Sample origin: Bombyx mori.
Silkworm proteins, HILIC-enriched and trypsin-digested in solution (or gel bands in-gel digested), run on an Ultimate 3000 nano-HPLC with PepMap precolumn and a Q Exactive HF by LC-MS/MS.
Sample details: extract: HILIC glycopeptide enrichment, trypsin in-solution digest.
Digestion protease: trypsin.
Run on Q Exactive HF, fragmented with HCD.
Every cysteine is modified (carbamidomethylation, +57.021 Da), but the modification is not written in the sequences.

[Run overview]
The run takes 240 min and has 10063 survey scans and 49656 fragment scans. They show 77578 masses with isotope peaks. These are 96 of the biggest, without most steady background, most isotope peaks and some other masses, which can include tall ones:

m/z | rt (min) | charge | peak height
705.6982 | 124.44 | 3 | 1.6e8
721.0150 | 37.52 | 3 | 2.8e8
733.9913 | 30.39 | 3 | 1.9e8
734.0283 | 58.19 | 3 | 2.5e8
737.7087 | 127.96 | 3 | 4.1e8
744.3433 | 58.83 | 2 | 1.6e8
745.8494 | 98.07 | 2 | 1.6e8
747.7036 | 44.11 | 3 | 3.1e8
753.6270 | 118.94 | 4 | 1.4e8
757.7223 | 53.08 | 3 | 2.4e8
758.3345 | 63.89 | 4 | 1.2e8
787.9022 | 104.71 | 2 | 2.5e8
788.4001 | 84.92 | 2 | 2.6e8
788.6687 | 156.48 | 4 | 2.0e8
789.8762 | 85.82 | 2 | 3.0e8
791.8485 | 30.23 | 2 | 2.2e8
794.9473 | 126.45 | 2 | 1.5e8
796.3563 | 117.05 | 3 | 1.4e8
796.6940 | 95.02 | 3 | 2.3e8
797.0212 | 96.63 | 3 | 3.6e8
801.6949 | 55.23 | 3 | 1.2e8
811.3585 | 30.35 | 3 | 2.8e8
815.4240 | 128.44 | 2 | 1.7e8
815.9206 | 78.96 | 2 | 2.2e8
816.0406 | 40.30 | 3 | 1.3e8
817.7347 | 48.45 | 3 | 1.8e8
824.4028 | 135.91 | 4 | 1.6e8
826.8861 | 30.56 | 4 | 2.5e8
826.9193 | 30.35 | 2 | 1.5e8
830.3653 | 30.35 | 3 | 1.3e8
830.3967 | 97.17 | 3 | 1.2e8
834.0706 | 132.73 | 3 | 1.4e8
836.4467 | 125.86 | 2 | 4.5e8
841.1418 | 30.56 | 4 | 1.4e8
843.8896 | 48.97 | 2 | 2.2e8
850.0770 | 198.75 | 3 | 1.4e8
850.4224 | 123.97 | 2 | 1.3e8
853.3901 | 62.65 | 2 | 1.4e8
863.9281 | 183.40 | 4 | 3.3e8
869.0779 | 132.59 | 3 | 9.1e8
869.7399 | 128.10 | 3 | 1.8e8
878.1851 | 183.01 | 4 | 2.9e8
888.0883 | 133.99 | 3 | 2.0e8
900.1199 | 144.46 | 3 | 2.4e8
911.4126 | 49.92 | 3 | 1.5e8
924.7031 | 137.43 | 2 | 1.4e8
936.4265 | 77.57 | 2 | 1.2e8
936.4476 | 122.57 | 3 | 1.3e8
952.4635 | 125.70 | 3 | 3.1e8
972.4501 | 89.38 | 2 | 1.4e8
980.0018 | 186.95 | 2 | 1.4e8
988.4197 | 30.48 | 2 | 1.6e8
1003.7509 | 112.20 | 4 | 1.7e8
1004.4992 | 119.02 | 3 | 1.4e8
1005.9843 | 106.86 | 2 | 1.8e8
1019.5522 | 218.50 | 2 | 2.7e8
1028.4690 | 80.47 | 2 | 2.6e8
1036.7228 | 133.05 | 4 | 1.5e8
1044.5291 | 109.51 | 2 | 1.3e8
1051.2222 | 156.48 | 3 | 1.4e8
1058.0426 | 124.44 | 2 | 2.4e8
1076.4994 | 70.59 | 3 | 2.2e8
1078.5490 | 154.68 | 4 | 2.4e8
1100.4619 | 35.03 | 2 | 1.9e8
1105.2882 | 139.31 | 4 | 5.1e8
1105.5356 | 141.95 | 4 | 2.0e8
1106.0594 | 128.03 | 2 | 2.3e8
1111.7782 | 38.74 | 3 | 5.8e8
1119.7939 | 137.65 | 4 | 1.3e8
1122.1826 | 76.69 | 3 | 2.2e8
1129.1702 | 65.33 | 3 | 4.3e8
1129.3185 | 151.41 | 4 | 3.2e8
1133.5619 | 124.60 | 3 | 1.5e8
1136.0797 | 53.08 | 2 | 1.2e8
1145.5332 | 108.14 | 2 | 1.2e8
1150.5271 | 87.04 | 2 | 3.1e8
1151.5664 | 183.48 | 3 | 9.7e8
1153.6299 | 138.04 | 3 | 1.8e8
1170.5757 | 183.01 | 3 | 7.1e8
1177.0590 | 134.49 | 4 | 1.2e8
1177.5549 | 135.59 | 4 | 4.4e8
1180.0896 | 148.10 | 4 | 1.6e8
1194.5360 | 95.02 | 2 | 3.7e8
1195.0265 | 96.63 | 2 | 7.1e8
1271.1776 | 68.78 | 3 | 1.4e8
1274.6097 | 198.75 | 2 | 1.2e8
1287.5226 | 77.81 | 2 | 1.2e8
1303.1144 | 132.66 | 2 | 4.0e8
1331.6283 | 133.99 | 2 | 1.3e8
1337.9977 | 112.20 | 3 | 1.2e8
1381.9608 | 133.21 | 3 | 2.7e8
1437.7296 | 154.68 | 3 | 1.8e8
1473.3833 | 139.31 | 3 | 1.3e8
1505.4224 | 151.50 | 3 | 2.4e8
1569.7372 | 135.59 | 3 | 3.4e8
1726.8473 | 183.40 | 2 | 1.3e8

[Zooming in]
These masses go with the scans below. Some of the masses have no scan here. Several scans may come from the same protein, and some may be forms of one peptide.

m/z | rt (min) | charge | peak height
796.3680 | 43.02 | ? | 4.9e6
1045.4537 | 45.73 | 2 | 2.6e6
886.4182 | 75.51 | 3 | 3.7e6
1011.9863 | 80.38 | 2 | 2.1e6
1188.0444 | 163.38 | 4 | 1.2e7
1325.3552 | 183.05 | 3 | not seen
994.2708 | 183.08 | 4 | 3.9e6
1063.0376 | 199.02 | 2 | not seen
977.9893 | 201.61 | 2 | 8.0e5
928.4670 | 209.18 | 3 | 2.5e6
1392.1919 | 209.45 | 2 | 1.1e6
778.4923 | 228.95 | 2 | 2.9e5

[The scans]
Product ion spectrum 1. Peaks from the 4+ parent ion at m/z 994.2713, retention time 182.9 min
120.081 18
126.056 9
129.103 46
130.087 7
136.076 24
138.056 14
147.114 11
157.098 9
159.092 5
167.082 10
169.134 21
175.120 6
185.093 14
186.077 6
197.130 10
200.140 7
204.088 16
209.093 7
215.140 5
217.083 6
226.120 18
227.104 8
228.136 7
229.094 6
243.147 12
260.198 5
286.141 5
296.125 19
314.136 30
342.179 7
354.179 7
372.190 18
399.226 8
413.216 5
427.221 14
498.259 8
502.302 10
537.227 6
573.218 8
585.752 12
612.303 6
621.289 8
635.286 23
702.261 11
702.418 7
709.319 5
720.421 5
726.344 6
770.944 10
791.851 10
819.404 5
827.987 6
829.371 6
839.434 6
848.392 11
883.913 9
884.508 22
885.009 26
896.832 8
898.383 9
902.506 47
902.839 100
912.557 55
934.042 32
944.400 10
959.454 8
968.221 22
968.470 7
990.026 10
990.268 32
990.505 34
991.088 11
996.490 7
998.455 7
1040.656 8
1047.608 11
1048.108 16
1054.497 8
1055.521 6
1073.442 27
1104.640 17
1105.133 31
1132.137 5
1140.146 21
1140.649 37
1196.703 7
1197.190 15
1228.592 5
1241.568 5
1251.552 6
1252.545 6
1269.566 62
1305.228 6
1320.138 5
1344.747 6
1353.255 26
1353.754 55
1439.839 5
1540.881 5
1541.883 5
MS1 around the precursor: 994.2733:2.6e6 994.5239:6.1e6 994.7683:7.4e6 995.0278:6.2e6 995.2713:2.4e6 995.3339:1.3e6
Identified fragments:
y(25)^3 M+1 902.839
b(12) 1269.566
y(8) 912.557
y(25)^2 M+1 1353.754
y(25)^3 902.506
y(1)-H2O 129.103
y(21)^2 M+1 1140.649
y(17)^2 934.042
int. EPS 314.136
b(10) 1073.442
y(16)^2 M+1 885.009
y(25)^2 1353.255
b(12)^2 635.286
y(16)^2 884.508
y(21)^2 1140.146
int. EPS-H2O 296.125
b(3) 372.190
b(2)-NH3 226.120
y(19)^2 M+1 1048.108
int. PSEI 427.221
b(2) 243.147
b(11)^2 585.752
y(1) 147.114
b(16)^2 848.392
y(19)^2 1047.608
b(9) 944.400
b(15)^2 791.851
y(4) 502.302
y(14)^2 770.944
b(17)^2 883.913
b(20)^2 1054.497
int. PSEIA 498.259
y(9) 1040.656
int. PSGSED 573.218
int. NNL 342.179
y(6) 702.418
y(1)-NH3 130.087
b(3)-H2O 354.179
b(12)-NH3 1252.545
y(25)-NH3^2 1344.747
b(10)^2 537.227
b(12)-H2O 1251.552
int. PSEIAN 612.303
b(8) 829.371
y(14) M+1 1541.883
y(2) 260.198
int. IANN 413.216
a(12) 1241.568
y(13) 1439.839
y(14) 1540.881
y(13)^2 720.421
Proposed sequence: NKEPSGSEDEPVPSEIANNLVNLTGDNLKPLTVNQIK
Estimated confidence: 99%
Other contenders: none in contention
From: serine--tRNA ligase (101743384, A0A8R1WGZ4)

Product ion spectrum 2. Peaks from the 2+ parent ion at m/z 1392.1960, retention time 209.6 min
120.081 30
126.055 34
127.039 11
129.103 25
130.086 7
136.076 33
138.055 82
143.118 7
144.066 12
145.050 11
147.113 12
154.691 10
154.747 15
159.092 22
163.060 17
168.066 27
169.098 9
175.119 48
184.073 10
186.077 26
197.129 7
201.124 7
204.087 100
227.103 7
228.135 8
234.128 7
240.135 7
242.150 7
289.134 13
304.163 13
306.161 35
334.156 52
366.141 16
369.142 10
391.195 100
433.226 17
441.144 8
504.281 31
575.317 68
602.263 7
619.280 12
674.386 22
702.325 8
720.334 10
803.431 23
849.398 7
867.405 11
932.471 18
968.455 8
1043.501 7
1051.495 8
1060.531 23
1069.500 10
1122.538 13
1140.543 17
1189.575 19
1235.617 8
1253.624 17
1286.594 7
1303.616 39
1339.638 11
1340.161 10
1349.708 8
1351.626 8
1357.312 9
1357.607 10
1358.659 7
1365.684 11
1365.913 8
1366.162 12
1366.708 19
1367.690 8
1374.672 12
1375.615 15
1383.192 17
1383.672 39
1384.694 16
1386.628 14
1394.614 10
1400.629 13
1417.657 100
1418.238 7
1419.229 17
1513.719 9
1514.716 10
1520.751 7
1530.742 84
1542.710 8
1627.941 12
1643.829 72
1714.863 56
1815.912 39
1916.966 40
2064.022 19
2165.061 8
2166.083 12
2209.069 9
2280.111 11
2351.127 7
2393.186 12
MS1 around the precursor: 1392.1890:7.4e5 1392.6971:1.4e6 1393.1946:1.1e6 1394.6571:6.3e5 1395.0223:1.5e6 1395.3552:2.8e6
Identified fragments:
y(3) 391.195
y(12) 1417.657
y(13) 1530.742
y(14) 1643.829
y(5) 575.317
y(15) 1714.863
b(2) 334.156
y(1) 175.119
y(17) 1916.966
precursor-NH3^2 1383.672
y(16) 1815.912
y(11) 1303.616
a(2) 306.161
y(4) 504.281
imm(F) 120.081
y(9) 1060.531
y(7) 803.431
y(6) 674.386
imm(W) 159.092
y(10) 1189.575
y(18) 2064.022
b(12) 1366.708
y(8) 932.471
precursor-H2O^2 1383.192
b(10) 1140.543
b(3) 433.226
b(11) 1253.624
b(10)-H2O 1122.538
y(12)-NH3 1400.629
y(2) 304.163
b(21) 2393.186
b(20) 2280.111
b(7) 867.405
b(9) 1069.500
y(13)-NH3 M+1 1514.716
b(6) 720.334
y(13)-NH3 1513.719
b(19) 2209.069
b(6)-H2O 702.325
b(9)-H2O 1051.495
y(19) 2165.061
b(11)-H2O 1235.617
b(8) 968.455
int. LN 228.135
int. IS 201.124
y(11)-NH3 1286.594
y(21) 2351.127
b(7)-H2O 849.398
y(9)-NH3 1043.501
Proposed sequence: WFVADTFTTALLNNEQEEVAISER
Estimated confidence: 99%
Other contenders: none in contention
From: Lamin Dm0 (101743323, A0A8R1WPW6)

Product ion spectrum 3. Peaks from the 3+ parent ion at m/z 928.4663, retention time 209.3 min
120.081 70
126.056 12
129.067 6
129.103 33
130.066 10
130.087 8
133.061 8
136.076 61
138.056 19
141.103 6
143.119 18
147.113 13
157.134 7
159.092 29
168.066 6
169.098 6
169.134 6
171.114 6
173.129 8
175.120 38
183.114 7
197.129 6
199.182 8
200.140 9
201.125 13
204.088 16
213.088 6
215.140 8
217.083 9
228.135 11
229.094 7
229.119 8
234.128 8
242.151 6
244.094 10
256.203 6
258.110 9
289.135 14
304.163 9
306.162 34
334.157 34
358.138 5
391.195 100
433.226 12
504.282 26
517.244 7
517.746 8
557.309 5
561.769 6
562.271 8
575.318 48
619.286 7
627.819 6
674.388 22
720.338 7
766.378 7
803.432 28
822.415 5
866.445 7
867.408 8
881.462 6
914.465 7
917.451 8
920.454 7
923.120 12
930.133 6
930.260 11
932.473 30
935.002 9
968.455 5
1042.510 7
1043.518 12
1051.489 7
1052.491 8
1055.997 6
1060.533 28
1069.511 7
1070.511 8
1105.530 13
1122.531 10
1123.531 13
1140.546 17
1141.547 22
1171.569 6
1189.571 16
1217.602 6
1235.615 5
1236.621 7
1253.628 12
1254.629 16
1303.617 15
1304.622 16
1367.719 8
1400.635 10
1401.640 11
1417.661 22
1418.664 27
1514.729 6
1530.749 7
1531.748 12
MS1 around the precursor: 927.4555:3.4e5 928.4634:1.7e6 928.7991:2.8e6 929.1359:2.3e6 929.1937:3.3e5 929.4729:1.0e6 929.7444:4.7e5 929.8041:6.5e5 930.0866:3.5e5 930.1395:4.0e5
Same neutral mass as scan 2, in a different charge state and at about the same time. The peaks in common include that scan's y(6), y(7), y(8), y(9), y(10), y(11), y(12) and y(13).
Identified fragments:
y(3) 391.195
imm(F) 120.081
y(5) 575.318
y(1) 175.120
a(2) 306.162
b(2) 334.157
y(8) 932.473
imm(W) 159.092
y(9) 1060.533
y(7) 803.432
y(12) M+1 1418.664
y(4) 504.282
y(12) 1417.661
y(6) 674.388
b(10) M+1 1141.547
int. VA-CO 143.119
b(10) 1140.546
y(11) M+1 1304.622
b(11) M+1 1254.629
y(10) 1189.571
y(11) 1303.617
int. IS 201.125
b(10)-H2O M+1 1123.531
b(3) 433.226
y(13) M+1 1531.748
b(11) 1253.628
int. LN 228.135
y(12)-NH3 M+1 1401.640
b(10)-H2O 1122.531
y(12)-NH3 1400.635
int. NE 244.094
int. DT 217.083
int. LN-CO 200.140
y(2) 304.163
int. EQ 258.110
int. IS-CO 173.129
b(7) 867.408
int. EV 229.119
b(9) M+1 1070.511
b(9)-H2O M+1 1052.491
y(8)-H2O 914.465
y(13) 1530.749
b(5) 619.286
b(11)-H2O M+1 1236.621
b(6) 720.338
b(9) 1069.511
int. IS-H2O 183.114
b(9)-H2O 1051.489
int. NN 229.094
int. VA 171.114
y(10)-H2O 1171.569
b(8) 968.455
y(14)^2 822.415
b(11)-H2O 1235.615
int. NNE 358.138
y(5)-H2O 557.309
Proposed sequence: WFVADTFTTALLNNEQEEVAISER
Estimated confidence: 99%
Other contenders: none in contention
From: Lamin Dm0 (101743323, A0A8R1WPW6)

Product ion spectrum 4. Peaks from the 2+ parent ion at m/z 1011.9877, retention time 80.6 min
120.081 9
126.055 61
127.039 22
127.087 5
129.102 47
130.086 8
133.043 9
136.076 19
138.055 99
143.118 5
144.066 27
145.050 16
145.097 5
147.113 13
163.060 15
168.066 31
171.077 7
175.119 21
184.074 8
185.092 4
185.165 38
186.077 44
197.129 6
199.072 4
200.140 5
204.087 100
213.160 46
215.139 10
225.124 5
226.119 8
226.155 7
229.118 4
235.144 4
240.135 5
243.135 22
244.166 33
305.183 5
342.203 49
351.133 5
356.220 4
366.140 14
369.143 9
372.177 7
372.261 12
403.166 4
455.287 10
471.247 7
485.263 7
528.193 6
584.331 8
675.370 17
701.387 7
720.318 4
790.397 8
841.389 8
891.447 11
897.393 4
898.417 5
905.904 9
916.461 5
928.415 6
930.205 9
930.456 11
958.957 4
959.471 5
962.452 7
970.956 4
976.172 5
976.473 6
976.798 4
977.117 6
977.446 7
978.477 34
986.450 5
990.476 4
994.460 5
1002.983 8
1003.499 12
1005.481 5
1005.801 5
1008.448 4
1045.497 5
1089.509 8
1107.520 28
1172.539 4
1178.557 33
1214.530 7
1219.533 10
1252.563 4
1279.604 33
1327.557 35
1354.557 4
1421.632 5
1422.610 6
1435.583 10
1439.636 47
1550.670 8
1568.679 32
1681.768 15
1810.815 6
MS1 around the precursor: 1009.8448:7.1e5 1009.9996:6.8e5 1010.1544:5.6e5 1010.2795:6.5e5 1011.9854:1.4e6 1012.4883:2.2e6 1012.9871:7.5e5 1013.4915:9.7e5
Identified fragments:
b(3) 342.203
y(1)-H2O 129.102
y(13) 1439.636
b(2) 213.160
a(2) 185.165
y(9) 978.477
y(12) 1279.604
y(2) 244.166
y(11) 1178.557
y(14) 1568.679
y(10) 1107.520
y(6) 675.370
y(15) 1681.768
y(1) 147.113
y(3) 372.261
y(8) 891.447
b(4) 455.287
y(16)^2 905.904
imm(C(cam)) 133.043
y(10)-H2O 1089.509
y(15)^2 841.389
y(7) 790.397
precursor-H2O^2 1002.983
y(1)-NH3 130.086
y(14)-H2O 1550.670
b(5) 584.331
int. ELE 372.177
y(2)-H2O 226.155
y(17)^2 962.452
int. LELE 485.263
y(16) 1810.815
y(13)-NH3 1422.610
y(13)-H2O 1421.632
b(9) 1045.497
int. LEC 403.166
int. LEL 356.220
y(13)^2 720.318
y(16)-NH3^2 897.393
Proposed sequence: VLELECTAESTDSSEKPK
Estimated confidence: 99%
Other contenders: none in contention
From: Probable glutamine--tRNA ligase (A0A8R2R210)

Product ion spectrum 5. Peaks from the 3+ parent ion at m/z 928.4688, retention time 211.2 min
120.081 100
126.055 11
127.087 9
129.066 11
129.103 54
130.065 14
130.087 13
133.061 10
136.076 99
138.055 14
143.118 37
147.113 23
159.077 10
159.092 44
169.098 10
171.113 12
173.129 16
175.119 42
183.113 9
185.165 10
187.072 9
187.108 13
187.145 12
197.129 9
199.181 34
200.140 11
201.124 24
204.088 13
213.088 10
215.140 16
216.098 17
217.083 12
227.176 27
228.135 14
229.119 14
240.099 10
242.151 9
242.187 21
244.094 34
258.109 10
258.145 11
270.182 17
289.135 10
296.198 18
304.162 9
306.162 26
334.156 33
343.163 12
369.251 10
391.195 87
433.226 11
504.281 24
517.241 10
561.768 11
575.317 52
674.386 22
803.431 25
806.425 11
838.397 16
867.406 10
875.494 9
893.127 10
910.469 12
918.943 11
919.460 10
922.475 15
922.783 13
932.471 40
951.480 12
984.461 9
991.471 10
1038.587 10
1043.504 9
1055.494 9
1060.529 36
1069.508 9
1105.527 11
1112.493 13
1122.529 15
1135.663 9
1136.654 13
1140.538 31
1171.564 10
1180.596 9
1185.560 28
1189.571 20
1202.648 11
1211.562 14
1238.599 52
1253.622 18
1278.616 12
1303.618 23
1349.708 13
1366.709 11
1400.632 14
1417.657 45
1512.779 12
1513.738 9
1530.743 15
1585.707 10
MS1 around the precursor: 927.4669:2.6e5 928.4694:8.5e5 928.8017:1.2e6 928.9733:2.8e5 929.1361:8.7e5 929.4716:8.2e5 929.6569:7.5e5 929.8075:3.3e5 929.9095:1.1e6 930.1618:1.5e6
Same neutral mass as scan 2, in a different charge state, but 2 min later. Shared peaks include scan 2's y(6), y(7), y(8), y(9), y(10), y(11), y(12) and y(13).
Identified fragments:
imm(F) 120.081
y(3) 391.195
y(5) 575.317
y(12) 1417.657
imm(W) 159.092
y(1) 175.119
y(8) 932.471
int. VA-CO 143.118
y(9) 1060.529
int. NE 244.094
int. LL-CO 199.181
b(2) 334.156
b(10) 1140.538
int. LL 227.176
a(2) 306.162
y(7) 803.431
y(4) 504.281
int. IS 201.124
y(11) 1303.618
y(6) 674.386
y(10) 1189.571
b(11) 1253.622
int. NE-CO 216.098
int. IS-CO 173.129
y(13) 1530.743
b(10)-H2O 1122.529
y(12)-NH3 1400.632
int. LN 228.135
int. EV 229.119
precursor-NH3^3 922.783
int. VA 171.113
int. DT 217.083
b(3) 433.226
b(12) 1366.709
int. LN-CO 200.140
int. AD-CO 159.077
int. EQ 258.109
b(7) 867.406
y(10)-H2O 1171.564
int. EQ-H2O 240.099
b(9) 1069.508
y(2) 304.162
int. AD 187.072
int. IS-H2O 183.113
y(9)-NH3 1043.504
Proposed sequence: WFVADTFTTALLNNEQEEVAISER
Estimated confidence: 99%
Other contenders: none in contention
From: Lamin Dm0 (101743323, A0A8R1WPW6)

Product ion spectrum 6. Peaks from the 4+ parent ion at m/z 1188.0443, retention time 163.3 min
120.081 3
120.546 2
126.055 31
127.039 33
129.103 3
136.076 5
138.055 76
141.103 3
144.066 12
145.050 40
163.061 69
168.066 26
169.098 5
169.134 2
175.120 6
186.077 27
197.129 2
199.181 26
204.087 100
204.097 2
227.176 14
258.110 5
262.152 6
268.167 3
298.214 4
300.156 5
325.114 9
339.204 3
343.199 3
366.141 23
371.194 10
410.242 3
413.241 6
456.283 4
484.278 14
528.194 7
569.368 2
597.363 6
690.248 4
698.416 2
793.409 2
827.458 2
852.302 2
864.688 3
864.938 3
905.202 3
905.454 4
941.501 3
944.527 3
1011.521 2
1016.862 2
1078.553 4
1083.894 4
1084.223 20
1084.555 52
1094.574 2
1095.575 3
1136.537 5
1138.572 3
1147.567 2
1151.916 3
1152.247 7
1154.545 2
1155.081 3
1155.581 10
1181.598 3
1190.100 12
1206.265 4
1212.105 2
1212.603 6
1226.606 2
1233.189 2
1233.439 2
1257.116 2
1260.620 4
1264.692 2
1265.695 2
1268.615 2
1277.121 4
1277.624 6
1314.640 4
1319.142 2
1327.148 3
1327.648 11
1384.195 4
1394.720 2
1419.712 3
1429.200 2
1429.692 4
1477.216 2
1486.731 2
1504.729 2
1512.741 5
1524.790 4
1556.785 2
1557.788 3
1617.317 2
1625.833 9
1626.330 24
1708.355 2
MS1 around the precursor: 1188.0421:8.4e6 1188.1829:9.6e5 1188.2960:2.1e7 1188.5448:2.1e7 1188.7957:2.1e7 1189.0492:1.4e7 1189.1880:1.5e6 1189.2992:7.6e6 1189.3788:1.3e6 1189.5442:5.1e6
Identified fragments: -
Proposed sequence: no peptide assigned

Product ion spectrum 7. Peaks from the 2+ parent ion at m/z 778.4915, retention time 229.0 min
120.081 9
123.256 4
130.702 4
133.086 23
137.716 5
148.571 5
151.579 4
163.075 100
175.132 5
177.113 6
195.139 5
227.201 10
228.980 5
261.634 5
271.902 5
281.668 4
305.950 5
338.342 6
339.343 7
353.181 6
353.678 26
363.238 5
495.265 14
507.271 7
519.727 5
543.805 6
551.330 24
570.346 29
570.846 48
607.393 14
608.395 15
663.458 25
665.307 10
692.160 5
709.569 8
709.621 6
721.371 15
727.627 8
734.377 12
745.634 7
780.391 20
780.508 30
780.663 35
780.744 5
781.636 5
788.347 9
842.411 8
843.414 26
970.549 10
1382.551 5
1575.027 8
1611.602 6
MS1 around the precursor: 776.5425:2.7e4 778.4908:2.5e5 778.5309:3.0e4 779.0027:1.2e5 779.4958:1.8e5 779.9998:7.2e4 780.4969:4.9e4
Identified fragments: -
Proposed sequence: no reliable match

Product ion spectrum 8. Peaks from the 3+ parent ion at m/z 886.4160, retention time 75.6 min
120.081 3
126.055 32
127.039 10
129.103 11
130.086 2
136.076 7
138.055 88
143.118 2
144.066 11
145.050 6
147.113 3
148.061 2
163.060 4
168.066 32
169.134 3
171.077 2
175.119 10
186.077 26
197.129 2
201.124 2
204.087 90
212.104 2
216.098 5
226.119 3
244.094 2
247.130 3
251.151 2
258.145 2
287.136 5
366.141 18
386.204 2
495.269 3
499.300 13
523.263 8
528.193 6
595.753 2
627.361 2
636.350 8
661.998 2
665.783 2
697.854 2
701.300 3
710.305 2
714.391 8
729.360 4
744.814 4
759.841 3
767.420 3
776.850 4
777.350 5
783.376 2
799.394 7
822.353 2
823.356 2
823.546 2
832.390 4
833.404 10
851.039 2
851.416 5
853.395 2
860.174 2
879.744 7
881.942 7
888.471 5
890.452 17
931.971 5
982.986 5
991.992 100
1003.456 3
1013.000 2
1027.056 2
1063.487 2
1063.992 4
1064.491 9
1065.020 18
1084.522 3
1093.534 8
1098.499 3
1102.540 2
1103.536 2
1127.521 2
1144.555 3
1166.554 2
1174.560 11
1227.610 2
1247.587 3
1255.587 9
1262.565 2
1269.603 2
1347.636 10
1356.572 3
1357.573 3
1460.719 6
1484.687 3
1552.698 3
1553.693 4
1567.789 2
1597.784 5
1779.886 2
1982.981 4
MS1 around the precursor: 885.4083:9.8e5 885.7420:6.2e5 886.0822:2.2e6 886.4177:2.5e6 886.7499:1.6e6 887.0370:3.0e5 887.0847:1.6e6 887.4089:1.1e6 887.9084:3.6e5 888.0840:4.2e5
Identified fragments:
y(1) 175.119
precursor-NH3^3 879.744
y(13)^2 M+1 777.350
y(2)-NH3 287.136
y(13) M+1 1553.693
y(13)^2 776.850
b(9) 1003.456
y(13) 1552.698
y(6) 767.420
y(11) M+1 1357.573
b(10)-H2O 1084.522
y(11) 1356.572
y(3)-NH3 386.204
a(2) 201.124
b(10) M+1 1103.536
b(10) 1102.540
a(3) 258.145
Proposed sequence: EVGNHLHESVPVDDDEDHNLVER with an M+3 precursor
Estimated confidence: 70%
Other contenders: none in contention
From: serine--tRNA ligase (101743384, A0A8R1WGZ4), if the peptide is right

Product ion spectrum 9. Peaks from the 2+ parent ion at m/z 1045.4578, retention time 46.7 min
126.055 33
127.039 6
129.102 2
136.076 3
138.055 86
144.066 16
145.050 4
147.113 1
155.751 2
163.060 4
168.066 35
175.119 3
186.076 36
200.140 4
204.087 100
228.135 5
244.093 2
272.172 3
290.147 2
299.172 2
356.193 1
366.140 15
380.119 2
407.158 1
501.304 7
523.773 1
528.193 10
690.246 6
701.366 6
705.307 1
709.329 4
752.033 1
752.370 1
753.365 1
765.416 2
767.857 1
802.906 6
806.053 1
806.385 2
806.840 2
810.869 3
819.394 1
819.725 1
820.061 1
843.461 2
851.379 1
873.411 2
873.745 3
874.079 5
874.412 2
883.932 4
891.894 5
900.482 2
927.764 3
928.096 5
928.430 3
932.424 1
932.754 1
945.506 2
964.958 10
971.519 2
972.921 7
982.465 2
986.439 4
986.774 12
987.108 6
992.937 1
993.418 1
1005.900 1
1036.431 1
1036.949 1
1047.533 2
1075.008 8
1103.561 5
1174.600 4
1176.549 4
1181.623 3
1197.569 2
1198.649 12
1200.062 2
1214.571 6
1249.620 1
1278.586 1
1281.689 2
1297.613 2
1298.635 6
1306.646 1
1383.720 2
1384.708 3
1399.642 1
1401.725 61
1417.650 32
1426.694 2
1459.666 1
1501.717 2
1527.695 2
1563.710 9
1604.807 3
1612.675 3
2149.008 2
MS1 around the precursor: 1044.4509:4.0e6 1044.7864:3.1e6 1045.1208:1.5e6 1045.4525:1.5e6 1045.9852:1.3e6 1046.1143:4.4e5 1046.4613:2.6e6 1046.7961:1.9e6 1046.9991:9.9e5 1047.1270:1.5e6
Identified fragments:
y(1) 175.119
imm(Y) 136.076
y(14) 1612.675
y(14)^2 806.840
b(2) 244.093
y(8) 982.465
b(3) 407.158
precursor-H2O^2 1036.431
Proposed sequence: ENYAPSDSEDGYSENEKR
Estimated confidence: 90%
Other contenders: none in contention
From: Sas10 C-terminal domain-containing protein (A0A8R2QYI2)

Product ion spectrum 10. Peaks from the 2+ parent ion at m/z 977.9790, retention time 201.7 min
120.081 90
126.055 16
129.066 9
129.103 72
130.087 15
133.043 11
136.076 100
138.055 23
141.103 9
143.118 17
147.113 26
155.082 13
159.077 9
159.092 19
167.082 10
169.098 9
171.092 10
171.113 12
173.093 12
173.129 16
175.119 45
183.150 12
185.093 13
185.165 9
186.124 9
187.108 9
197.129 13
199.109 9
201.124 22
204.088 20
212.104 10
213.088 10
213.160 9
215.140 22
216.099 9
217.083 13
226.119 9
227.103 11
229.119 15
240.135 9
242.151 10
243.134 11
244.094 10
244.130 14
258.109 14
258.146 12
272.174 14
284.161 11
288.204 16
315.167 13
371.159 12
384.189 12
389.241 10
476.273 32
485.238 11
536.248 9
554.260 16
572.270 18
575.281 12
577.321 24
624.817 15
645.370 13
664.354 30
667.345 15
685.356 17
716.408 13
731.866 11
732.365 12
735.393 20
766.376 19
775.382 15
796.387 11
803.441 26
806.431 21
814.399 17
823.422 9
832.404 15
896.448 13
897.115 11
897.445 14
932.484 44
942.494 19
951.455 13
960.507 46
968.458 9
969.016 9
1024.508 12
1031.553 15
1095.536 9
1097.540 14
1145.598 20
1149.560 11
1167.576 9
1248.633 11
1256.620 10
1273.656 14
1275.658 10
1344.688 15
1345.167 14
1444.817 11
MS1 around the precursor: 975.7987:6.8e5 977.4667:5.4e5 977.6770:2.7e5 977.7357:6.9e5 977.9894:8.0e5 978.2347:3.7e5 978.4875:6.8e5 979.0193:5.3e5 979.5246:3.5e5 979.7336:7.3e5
Identified fragments: -
Proposed sequence: unassigned

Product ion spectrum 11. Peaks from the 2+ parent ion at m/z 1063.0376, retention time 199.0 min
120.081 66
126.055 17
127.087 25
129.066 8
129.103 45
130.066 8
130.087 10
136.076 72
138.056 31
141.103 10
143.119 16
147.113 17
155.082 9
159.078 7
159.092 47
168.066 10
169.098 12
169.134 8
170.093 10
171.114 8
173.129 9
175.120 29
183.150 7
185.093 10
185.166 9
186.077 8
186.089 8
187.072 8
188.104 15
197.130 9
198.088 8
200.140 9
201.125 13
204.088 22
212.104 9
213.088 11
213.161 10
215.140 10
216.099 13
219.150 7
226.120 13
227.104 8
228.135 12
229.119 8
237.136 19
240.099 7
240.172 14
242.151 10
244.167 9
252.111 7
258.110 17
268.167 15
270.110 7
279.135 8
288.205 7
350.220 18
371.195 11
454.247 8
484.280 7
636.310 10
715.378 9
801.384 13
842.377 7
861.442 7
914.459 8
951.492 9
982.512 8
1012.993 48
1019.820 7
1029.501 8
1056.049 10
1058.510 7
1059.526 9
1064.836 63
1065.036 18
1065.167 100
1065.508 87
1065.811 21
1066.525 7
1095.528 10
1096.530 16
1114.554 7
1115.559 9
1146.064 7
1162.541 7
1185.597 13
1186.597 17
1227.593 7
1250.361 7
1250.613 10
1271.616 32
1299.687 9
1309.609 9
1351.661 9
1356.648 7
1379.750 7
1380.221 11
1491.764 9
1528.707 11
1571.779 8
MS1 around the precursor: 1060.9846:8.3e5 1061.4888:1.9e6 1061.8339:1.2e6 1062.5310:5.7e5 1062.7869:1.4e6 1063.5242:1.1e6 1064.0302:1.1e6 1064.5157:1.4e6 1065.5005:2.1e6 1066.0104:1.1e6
Identified fragments: -
Proposed sequence: no reliable match

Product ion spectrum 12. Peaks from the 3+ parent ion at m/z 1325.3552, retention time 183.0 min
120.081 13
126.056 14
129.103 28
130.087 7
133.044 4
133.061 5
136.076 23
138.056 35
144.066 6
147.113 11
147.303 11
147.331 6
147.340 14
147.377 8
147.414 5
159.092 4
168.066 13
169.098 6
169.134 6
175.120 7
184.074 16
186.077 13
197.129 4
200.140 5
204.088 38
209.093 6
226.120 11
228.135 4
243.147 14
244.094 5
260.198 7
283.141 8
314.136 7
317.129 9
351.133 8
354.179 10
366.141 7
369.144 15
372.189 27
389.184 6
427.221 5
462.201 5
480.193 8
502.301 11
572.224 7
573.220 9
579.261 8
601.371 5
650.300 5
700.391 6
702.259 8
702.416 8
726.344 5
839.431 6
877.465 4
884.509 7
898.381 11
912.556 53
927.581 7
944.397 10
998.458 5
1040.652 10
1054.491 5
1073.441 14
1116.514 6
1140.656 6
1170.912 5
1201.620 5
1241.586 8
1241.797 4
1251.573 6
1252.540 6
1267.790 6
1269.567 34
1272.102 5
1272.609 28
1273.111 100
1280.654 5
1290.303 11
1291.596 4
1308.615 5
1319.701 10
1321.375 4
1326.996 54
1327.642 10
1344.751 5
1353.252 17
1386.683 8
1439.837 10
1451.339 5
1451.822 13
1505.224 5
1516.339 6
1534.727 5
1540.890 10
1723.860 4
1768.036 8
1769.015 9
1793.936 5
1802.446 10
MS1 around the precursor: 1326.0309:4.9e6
The same neutral mass as scan 1, in a different charge state and at about the same time. The peaks in common include scan 1's y(4), y(6), y(8), y(9), y(13), y(14), y(16)^2 and y(25)^2.
Identified fragments:
y(8) 912.556
b(12) 1269.567
y(1)-H2O 129.103
b(3) 372.189
y(25)^2 1353.252
b(2) 243.147
b(10) 1073.441
y(4) 502.301
y(1) 147.113
b(2)-NH3 226.120
b(9) 944.397
y(13) 1439.837
y(9) 1040.652
b(3)-H2O 354.179
y(14) 1540.890
int. PSGSED 573.220
y(6) 702.416
y(16)^2 884.509
y(2) 260.198
y(1)-NH3 130.087
int. EPS 314.136
y(11) 1267.790
b(12)-NH3 1252.540
b(20)^2 1054.491
y(25)-NH3^2 1344.751
int. PSEI 427.221
y(5) 601.371
Proposed sequence: NKEPSGSEDEPVPSEIANNLVNLTGDNLKPLTVNQIK
Estimated confidence: 90%
Other contenders: none in contention
From: serine--tRNA ligase (101743384, A0A8R1WGZ4)

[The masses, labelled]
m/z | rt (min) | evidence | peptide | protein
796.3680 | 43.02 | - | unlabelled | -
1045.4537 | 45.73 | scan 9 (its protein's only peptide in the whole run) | ENYAPSDSEDGYSENEKR | Sas10 C-terminal domain-containing protein (A0A8R2QYI2) (rests on one peptide)
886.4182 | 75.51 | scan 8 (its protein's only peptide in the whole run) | EVGNHLHESVPVDDDEDHNLVER with an M+3 precursor (uncertain) | serine--tRNA ligase (A0A8R1WGZ4), if the peptide is right (rests on one peptide)
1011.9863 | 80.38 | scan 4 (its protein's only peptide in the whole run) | VLELECTAESTDSSEKPK | Probable glutamine--tRNA ligase (A0A8R2R210) (rests on one peptide)
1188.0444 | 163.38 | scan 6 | unlabelled | -
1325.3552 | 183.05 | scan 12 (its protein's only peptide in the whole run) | NKEPSGSEDEPVPSEIANNLVNLTGDNLKPLTVNQIK | serine--tRNA ligase (A0A8R1WGZ4) (rests on one peptide)
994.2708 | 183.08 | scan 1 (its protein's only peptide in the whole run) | NKEPSGSEDEPVPSEIANNLVNLTGDNLKPLTVNQIK | serine--tRNA ligase (A0A8R1WGZ4) (rests on one peptide)
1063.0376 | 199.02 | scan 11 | unlabelled | -
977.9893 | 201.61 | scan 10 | unlabelled | -
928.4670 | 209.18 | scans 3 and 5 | WFVADTFTTALLNNEQEEVAISER | Lamin Dm0 (A0A8R1WPW6)
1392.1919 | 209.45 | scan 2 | WFVADTFTTALLNNEQEEVAISER | Lamin Dm0 (A0A8R1WPW6)
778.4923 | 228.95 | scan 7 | unlabelled | -